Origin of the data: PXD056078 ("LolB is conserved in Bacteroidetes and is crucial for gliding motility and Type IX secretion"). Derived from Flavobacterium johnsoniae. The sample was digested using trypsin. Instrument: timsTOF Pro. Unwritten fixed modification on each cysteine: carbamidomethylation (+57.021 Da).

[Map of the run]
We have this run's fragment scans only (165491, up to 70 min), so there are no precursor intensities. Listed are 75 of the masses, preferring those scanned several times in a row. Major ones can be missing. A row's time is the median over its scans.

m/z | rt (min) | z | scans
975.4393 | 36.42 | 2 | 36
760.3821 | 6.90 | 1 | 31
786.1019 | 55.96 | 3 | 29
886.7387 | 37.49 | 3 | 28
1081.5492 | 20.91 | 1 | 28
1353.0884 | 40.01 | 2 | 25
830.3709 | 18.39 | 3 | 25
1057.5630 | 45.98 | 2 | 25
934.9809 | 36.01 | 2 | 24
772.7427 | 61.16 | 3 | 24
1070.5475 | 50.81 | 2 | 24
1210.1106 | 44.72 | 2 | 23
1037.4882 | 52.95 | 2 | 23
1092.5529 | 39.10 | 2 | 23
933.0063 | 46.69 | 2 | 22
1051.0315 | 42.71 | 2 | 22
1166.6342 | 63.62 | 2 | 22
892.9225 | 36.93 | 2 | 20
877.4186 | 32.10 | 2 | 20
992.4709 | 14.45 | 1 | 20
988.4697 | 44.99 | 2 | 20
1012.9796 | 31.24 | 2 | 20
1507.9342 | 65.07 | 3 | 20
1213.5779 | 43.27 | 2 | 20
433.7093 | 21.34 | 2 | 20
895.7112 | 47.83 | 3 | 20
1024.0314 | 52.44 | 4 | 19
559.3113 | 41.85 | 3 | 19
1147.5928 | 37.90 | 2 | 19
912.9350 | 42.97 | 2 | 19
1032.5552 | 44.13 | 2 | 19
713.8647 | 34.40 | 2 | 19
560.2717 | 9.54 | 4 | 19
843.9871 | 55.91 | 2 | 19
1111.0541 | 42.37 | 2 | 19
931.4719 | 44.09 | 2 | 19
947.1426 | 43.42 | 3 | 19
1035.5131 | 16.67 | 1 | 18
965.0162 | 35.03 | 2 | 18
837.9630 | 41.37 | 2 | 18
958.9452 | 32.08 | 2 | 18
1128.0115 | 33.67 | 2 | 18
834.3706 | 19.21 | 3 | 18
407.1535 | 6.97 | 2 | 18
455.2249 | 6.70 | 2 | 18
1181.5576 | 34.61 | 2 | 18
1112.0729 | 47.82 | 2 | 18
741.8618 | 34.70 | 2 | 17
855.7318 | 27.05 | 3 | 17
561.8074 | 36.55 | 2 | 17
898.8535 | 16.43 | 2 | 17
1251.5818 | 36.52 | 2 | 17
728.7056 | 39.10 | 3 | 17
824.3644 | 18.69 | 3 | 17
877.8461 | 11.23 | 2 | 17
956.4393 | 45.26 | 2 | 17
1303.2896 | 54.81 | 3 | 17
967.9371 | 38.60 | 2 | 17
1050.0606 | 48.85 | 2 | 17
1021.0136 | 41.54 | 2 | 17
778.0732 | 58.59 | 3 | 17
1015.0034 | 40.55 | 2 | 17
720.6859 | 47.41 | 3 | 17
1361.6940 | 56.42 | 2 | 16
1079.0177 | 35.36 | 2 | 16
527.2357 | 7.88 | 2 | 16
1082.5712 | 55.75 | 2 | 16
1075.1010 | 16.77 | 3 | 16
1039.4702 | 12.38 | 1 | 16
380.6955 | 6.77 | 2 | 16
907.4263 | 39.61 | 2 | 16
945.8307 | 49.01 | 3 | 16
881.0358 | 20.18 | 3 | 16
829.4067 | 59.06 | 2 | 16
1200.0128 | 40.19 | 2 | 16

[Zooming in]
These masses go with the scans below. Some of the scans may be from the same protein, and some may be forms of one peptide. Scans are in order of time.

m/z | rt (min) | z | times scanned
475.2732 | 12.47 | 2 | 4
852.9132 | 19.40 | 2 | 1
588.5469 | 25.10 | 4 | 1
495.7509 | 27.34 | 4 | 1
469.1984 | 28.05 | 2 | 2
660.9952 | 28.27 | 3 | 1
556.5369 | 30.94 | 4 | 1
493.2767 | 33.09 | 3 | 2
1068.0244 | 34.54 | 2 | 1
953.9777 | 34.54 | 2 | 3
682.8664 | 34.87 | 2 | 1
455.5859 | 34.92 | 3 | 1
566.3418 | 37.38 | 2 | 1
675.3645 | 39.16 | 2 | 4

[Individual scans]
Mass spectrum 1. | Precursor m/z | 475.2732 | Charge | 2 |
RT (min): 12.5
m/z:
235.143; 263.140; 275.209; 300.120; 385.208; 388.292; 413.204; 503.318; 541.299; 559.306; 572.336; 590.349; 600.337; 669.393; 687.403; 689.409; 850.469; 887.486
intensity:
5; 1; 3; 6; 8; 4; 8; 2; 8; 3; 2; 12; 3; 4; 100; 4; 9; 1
Match: VYPSDIKK 99%
From: Uncharacterized protein (Fjoh_2533, A5FGV6)
Ions assigned: a2 235.14, b2 263.14, y2 275.21, PSD internal 300.12, y3 388.29, PSDI internal 413.20, y4 503.32, PSDIK internal 541.30, y5-H2O 572.34, y5 590.35, y6-H2O 669.39, y6 687.40, y7 850.47

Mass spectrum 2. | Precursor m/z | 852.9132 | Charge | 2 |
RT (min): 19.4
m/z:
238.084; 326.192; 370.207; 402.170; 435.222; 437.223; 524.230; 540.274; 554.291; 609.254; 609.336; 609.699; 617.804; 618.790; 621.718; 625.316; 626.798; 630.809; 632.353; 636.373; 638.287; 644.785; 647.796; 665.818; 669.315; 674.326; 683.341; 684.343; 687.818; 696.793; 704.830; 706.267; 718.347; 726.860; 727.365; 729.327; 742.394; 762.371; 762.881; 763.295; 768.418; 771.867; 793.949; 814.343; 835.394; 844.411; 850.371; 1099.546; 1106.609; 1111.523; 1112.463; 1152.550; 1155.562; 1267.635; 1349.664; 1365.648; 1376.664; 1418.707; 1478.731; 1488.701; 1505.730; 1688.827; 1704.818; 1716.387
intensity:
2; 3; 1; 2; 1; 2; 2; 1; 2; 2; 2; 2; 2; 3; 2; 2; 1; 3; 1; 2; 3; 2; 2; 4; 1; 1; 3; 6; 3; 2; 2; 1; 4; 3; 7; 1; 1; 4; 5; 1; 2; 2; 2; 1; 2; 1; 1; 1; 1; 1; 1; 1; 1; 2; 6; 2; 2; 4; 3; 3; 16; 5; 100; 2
Match: GQAISHKEDNATLSAY 99%
From: Uncharacterized protein (Fjoh_2533, A5FGV6)
Ions assigned: b4 370.21, y4-H2O 435.22, y6 625.32, b12 2+ 626.80, b13-H2O 2+ 674.33, b13 2+ 683.34, b14-NH3 2+ 718.35, b14 2+ 726.86, b15 2+ 762.37, y10 1111.52, b15-H2O 1505.73, precursor 1704.82

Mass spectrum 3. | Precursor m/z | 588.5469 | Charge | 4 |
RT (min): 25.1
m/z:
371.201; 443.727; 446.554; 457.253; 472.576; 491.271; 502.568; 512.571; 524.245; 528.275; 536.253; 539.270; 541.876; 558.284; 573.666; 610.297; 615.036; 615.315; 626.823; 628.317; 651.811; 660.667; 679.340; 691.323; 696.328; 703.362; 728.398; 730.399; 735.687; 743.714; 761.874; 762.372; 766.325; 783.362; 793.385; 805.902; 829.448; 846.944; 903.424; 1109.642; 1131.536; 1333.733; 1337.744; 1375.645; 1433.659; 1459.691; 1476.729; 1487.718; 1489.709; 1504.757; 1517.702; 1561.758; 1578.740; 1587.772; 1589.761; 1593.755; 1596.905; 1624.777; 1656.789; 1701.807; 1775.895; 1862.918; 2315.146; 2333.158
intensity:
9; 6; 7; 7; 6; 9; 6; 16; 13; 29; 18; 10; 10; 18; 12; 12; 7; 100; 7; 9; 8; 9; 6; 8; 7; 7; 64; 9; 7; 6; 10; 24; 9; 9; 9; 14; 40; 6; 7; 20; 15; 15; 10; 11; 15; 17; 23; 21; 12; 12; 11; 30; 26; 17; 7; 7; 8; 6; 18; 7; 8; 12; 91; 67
Match: ENKGQAISHKEDNATLSAYFK 99%
From: Uncharacterized protein (Fjoh_2533, A5FGV6)
Ions assigned: b7 2+ 371.20, b12 3+ 446.55, y3 457.25, y4 528.28, b6-H2O 610.30, y5 615.32, b6 628.32, y18 3+ 660.67, y19 3+ 703.36, y6 728.40, b20 3+ 735.69, b14 2+ 761.87, y13 2+ 762.37, y14 2+ 805.90, y7 829.45, b13-H2O 1433.66, y14-NH3 1593.76

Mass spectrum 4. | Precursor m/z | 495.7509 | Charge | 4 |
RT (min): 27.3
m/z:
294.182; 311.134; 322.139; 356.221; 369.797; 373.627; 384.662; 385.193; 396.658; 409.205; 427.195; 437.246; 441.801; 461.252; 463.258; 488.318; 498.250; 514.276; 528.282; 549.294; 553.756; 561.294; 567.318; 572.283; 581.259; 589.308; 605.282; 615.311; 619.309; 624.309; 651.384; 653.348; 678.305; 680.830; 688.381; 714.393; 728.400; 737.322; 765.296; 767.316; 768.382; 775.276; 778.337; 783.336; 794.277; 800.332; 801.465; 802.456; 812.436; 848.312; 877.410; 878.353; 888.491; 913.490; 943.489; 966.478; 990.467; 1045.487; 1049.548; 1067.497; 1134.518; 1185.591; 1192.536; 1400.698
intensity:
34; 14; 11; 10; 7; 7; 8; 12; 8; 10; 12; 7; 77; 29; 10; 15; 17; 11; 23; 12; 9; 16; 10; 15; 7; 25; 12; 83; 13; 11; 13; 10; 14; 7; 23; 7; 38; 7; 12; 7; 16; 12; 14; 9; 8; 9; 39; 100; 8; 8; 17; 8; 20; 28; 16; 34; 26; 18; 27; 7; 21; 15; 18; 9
Compared with scan 3, the neutral mass is about 371.18 Da lighter. The peaks in common include scan 3's y4, y5 and y6.
Match: GQAISHKEDNATLSAYFK 90%
From: Uncharacterized protein (Fjoh_2533, A5FGV6)
Ions assigned: y2 294.18, SAY internal 322.14, y4 528.28, y5 615.31, y6 728.40, b9 966.48, b11-NH3 1134.52
Likely also present: TSIVQGAWK/2 at m/z 495.28, with y4 461.25, y5 589.31, y6 688.38, y7 801.47, y8 888.49

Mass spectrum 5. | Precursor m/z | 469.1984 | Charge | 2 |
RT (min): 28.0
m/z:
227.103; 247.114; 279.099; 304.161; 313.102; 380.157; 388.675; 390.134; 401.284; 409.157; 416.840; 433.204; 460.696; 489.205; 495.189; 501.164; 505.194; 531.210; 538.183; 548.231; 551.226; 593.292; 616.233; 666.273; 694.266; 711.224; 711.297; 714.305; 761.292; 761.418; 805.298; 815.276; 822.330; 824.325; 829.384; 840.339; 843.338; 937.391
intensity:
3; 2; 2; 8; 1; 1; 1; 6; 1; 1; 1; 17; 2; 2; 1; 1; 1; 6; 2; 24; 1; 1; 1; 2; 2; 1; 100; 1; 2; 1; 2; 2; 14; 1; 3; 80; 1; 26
Match: PEYDEER 99%
From: Uncharacterized protein (Fjoh_2533, A5FGV6)
Ions assigned: b2 227.10, YD internal 279.10, y2 304.16, y3 433.20, b4 505.19, y4-NH3 531.21, y4 548.23, b5-H2O 616.23, y5-NH3 694.27, y5 711.30, y6-H2O 822.33, y6 840.34, precursor 937.39

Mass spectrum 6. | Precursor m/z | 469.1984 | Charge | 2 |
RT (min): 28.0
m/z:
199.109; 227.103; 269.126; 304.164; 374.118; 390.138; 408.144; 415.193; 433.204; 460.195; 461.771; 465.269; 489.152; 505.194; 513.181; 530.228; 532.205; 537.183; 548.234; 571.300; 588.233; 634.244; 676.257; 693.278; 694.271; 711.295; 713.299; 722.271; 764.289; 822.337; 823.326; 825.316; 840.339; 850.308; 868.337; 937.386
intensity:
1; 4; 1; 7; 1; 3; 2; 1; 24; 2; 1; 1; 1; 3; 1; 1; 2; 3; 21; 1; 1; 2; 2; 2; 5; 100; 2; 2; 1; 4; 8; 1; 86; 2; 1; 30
Same precursor as scan 5 and at about the same time. The peaks in common include scan 5's b2, b4, y2, y3, y4, y5 and y6.
Match: PEYDEER 99%
From: Uncharacterized protein (Fjoh_2533, A5FGV6)
Ions assigned: a2 199.11, b2 227.10, y2 304.16, DEE internal 374.12, EYD internal 408.14, y3-H2O 415.19, y3 433.20, precursor-H2O 2+ 460.20, b4 505.19, y4-H2O 530.23, EYDE internal 537.18, y4 548.23, b5 634.24, y5-H2O 693.28, y5-NH3 694.27, y5 711.30, y6-H2O 822.34, y6 840.34, precursor 937.39

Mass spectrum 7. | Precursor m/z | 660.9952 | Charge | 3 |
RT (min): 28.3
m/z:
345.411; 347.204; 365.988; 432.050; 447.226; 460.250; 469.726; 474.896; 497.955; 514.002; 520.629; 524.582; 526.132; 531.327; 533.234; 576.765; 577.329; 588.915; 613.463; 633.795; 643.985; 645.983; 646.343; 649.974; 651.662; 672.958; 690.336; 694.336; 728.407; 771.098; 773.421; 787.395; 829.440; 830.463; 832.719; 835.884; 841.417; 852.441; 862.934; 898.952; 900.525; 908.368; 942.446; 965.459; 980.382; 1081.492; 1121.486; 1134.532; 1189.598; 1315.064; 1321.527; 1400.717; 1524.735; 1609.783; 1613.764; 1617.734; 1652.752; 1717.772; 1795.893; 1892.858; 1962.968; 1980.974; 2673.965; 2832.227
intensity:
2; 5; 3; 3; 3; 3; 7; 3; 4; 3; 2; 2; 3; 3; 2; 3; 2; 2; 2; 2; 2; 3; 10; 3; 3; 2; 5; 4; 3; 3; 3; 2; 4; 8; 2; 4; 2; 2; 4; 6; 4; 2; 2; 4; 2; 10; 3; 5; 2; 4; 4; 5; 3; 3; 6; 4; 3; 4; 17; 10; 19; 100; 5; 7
Against scan 3, this peptide measures about 370.19 Da lighter. The peaks in common include that scan's y6 and y7. Shifted by that mass, divided by the ion's charge: that scan's b14 2+ to 576.77 (b11 2+ here).
Match: GQAISHKEDN(+0.98)ATLSAYFK 70%
From: Uncharacterized protein (Fjoh_2533, A5FGV6), if the peptide is right
Ions assigned: b11 2+ 576.77, y12 2+ 694.34, y6 728.41, y7 829.44, b16-NH3 2+ 835.88, y15 2+ 862.93, b10 1081.49, b11-H2O 1134.53, b15 1524.74, y16 1795.89, precursor 1980.97

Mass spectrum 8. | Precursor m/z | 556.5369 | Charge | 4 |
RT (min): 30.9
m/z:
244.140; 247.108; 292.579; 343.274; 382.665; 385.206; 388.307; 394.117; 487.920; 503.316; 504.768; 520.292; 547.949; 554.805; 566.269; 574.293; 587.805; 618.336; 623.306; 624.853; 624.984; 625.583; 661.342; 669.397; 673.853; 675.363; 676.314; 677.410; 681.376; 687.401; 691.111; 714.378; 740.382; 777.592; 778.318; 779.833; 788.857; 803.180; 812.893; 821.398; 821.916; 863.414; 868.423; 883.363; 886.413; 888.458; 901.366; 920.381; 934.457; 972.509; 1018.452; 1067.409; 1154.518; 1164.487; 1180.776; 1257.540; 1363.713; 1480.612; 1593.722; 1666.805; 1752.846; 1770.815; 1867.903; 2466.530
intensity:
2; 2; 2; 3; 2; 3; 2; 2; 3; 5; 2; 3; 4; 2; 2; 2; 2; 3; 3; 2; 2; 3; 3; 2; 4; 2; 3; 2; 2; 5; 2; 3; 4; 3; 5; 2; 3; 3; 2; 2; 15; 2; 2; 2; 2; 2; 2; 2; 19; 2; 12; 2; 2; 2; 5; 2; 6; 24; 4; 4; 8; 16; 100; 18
Match: EILPEYDEERVYPSDIKK 90%
From: Uncharacterized protein (Fjoh_2533, A5FGV6)
Ions assigned: y4 503.32, y13 3+ 547.95, y15 3+ 623.31, y6-H2O 669.40, y11-NH3 2+ 673.85, y6 687.40, y13-NH3 2+ 812.89, y13 2+ 821.40, y15 2+ 934.46, b10-NH3 1257.54, y11 1363.71, y14-H2O 1752.85, y15 1867.90

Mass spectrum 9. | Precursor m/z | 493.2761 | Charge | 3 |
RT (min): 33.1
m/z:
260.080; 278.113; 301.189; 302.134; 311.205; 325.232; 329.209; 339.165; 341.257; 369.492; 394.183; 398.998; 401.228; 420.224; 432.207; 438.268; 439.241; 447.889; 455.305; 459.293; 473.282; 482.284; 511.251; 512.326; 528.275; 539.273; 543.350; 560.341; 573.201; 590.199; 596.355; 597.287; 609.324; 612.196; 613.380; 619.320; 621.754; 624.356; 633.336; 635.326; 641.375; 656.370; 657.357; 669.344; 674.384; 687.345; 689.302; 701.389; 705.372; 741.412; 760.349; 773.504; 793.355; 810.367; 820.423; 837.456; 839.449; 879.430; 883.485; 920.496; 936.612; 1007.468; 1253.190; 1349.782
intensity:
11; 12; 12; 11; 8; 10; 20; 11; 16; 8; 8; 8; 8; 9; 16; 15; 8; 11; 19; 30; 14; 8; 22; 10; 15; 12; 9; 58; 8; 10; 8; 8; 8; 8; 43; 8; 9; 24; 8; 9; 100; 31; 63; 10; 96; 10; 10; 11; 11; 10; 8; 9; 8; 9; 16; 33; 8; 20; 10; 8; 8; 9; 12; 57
Match: KVLNWYNTLQAK 99%
From: Uncharacterized protein (Fjoh_2533, A5FGV6)
Ions assigned: YN internal 278.11, b3 341.26, b4-NH3 438.27, b4 455.31, y4 459.29, y5 560.34, a5 613.38, b5-NH3 624.36, b5 641.38, y6-H2O 656.37, y6-NH3 657.36, y6 674.38, y7-NH3 820.42, y7 837.46

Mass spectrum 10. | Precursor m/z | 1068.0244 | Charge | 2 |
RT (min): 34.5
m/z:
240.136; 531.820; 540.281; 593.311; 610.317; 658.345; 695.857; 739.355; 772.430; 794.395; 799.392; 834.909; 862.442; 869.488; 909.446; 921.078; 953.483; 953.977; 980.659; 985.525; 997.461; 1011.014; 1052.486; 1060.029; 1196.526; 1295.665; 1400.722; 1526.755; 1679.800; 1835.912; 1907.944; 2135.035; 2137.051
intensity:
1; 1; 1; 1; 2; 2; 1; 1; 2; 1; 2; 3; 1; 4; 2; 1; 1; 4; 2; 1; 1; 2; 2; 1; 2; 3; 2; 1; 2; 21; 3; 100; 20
Match: DLAPAAAETPEEAPAAEEKPK 90%
From: Uncharacterized protein (Fjoh_2533, A5FGV6)
Ions assigned: b7 610.32, b8 739.36, y7 772.43, y8 869.49, y18-H2O 2+ 909.45, y19 2+ 953.98, y12 1295.67, y18 1835.91

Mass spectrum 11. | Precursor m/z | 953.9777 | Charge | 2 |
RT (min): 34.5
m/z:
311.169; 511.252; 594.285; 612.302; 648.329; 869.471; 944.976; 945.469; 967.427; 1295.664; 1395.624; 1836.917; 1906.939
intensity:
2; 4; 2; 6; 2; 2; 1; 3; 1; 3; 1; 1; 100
Relative to scan 10, the neutral mass is about 228.09 Da lighter. The peaks in common include scan 10's y8 and y12. Shifted by that mass: that scan's b8 to 511.25 (b6 here).
Match: APAAAETPEEAPAAEEKPK 90%
From: Uncharacterized protein (Fjoh_2533, A5FGV6)
Ions assigned: b4 311.17, b6 511.25, b7-H2O 594.29, b7 612.30, y12 2+ 648.33, y8 869.47, precursor-H2O 2+ 944.98, precursor-NH3 2+ 945.47, b10 967.43, y12 1295.66, precursor 1906.94

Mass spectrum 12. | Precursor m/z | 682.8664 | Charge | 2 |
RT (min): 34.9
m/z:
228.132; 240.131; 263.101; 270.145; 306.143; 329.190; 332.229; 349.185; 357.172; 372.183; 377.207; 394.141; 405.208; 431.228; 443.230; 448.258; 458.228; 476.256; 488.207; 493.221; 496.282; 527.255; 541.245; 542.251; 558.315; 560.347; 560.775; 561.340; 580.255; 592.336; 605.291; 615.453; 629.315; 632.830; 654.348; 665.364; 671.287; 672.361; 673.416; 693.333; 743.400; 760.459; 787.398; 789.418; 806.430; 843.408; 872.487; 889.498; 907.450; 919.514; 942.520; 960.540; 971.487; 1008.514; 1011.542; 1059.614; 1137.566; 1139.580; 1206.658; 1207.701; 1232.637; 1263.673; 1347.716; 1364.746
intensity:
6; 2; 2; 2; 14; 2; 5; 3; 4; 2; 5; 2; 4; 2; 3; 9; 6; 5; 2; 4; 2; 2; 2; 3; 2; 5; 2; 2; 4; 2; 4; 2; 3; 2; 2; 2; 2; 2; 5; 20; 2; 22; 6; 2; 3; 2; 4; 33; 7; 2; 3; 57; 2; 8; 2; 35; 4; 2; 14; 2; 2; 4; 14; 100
Match: TGFVAESLLDGKK 90%
From: Uncharacterized protein (Fjoh_2533, A5FGV6)
Ions assigned: b3 306.14, y3 332.23, b4 405.21, a5 448.26, b5 476.26, y5 560.35, b6 605.29, y6 673.42, y7 760.46, b8-H2O 787.40, y8-NH3 872.49, y8 889.50, y9-H2O 942.52, y9 960.54, y10 1059.61, y11 1206.66, y12 1263.67, precursor 1364.75

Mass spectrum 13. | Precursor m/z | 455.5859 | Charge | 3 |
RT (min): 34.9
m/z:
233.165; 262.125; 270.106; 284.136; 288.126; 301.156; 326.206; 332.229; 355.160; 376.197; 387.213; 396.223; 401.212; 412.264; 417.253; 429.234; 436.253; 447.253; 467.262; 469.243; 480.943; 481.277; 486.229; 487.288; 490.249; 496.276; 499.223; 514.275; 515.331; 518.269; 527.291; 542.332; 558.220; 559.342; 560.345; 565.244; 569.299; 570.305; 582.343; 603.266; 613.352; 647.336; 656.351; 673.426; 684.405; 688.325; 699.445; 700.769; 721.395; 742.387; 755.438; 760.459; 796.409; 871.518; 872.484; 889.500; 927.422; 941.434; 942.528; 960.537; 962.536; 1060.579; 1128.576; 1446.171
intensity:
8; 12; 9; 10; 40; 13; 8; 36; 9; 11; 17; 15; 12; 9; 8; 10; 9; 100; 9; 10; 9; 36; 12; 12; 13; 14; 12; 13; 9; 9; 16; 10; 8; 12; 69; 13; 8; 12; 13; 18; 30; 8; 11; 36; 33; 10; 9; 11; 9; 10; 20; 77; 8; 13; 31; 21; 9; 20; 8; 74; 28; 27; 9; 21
Same neutral mass as scan 12, in a different charge state and at about the same time. The peaks in common include scan 12's y3, y5, y6, y7, y8 and y9.
Match: TGFVAESLLDGKK 99%
From: Uncharacterized protein (Fjoh_2533, A5FGV6)
Ions assigned: y3 332.23, SLLD internal 429.23, y8-H2O 2+ 436.25, y4 447.25, y5-H2O 542.33, y5 560.35, y6 673.43, y7 760.46, y8-NH3 872.48, y8 889.50, y9-H2O 942.53, y9 960.54

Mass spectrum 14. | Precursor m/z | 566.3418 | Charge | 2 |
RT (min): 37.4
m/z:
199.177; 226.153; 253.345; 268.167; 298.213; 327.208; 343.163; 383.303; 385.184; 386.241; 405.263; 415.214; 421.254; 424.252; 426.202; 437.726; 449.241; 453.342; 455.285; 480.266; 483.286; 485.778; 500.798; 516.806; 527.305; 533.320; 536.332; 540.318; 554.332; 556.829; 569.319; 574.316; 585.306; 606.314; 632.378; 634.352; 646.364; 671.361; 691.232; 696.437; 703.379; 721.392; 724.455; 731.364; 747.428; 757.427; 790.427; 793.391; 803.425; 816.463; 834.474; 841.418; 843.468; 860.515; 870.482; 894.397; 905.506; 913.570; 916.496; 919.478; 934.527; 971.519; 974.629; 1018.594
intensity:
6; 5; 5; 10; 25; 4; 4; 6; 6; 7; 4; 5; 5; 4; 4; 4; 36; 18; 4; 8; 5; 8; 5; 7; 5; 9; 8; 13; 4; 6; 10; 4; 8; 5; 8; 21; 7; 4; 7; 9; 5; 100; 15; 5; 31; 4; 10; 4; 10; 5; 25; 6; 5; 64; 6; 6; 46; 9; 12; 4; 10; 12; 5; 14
Match: ILAISGKPGLY 99%
From: Uncharacterized protein (Fjoh_2533, A5FGV6)
Ions assigned: PGL internal 268.17, b3 298.21, ISGK internal 386.24, y4 449.24, y10-H2O 2+ 500.80, y6 634.35, y7-H2O 703.38, y7 721.39, y8-H2O 816.46, y8 834.47, y9 905.51, y10 1018.59

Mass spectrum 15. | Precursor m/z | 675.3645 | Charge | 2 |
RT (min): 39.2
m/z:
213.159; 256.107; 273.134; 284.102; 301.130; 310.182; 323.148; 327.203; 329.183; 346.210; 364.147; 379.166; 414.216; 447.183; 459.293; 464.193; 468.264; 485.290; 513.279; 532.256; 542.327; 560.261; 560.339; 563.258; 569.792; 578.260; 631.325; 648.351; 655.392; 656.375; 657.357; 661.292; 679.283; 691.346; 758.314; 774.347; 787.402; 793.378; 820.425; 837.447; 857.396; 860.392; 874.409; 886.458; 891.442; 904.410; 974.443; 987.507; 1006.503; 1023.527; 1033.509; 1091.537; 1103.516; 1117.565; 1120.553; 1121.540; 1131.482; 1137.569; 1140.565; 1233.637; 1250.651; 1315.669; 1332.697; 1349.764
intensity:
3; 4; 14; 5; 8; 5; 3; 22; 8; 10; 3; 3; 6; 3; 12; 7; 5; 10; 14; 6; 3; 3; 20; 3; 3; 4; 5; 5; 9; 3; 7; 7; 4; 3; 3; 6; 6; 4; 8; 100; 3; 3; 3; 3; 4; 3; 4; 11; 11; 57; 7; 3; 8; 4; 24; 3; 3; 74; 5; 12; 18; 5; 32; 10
Against scan 9, the neutral mass is about 128.09 Da lighter. Recurring here: scan 9's y4, y5 and y7. Shifted by that mass: scan 9's b3 to 213.16 (b2 here), b5 to 513.28 (b4 here).
Match: VLNWYNTLQAK 99%
From: Uncharacterized protein (Fjoh_2533, A5FGV6)
Ions assigned: b2 213.16, NW-CO internal 273.13, NW internal 301.13, b3 327.20, y3-NH3 329.18, y3 346.21, LNW internal 414.22, y4 459.29, NWY internal 464.19, a4 485.29, b4 513.28, y5-H2O 542.33, y5 560.34, y6-H2O 656.38, y6-NH3 657.36, y7-NH3 820.43, y7 837.45, b7-NH3 874.41, b7 891.44, b8-NH3 987.51, y8-NH3 1006.50, y8 1023.53, y9-NH3 1120.55, y9 1137.57, y10-NH3 1233.64, y10 1250.65

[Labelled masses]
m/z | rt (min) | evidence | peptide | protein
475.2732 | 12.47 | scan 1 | VYPSDIKK | Uncharacterized protein (A5FGV6)
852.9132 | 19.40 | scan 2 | GQAISHKEDNATLSAY | Uncharacterized protein (A5FGV6)
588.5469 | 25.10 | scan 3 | ENKGQAISHKEDNATLSAYFK | Uncharacterized protein (A5FGV6)
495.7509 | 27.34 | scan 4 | GQAISHKEDNATLSAYFK | Uncharacterized protein (A5FGV6)
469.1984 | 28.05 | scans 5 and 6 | PEYDEER | Uncharacterized protein (A5FGV6)
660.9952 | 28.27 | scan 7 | GQAISHKEDN(+0.98)ATLSAYFK (uncertain) | Uncharacterized protein (A5FGV6), if the peptide is right
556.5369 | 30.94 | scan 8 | EILPEYDEERVYPSDIKK | Uncharacterized protein (A5FGV6)
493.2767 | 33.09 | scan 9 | KVLNWYNTLQAK | Uncharacterized protein (A5FGV6)
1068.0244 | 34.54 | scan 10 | DLAPAAAETPEEAPAAEEKPK | Uncharacterized protein (A5FGV6)
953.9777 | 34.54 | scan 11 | APAAAETPEEAPAAEEKPK | Uncharacterized protein (A5FGV6)
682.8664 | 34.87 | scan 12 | TGFVAESLLDGKK | Uncharacterized protein (A5FGV6)
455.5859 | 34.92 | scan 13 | TGFVAESLLDGKK | Uncharacterized protein (A5FGV6)
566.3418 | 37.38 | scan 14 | ILAISGKPGLY | Uncharacterized protein (A5FGV6)
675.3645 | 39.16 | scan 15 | VLNWYNTLQAK | Uncharacterized protein (A5FGV6)

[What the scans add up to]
- Scans 1, 2, 3, 4, 5, 6, 8, 9, 10, 11, 12, 13, 14 and 15: 12 peptides of Uncharacterized protein (Fjoh_2533, A5FGV6). These scans cover residues 6-16, 24-36, 73-122 and 127-147 of its 161 residues. Scan 7 may belong here too.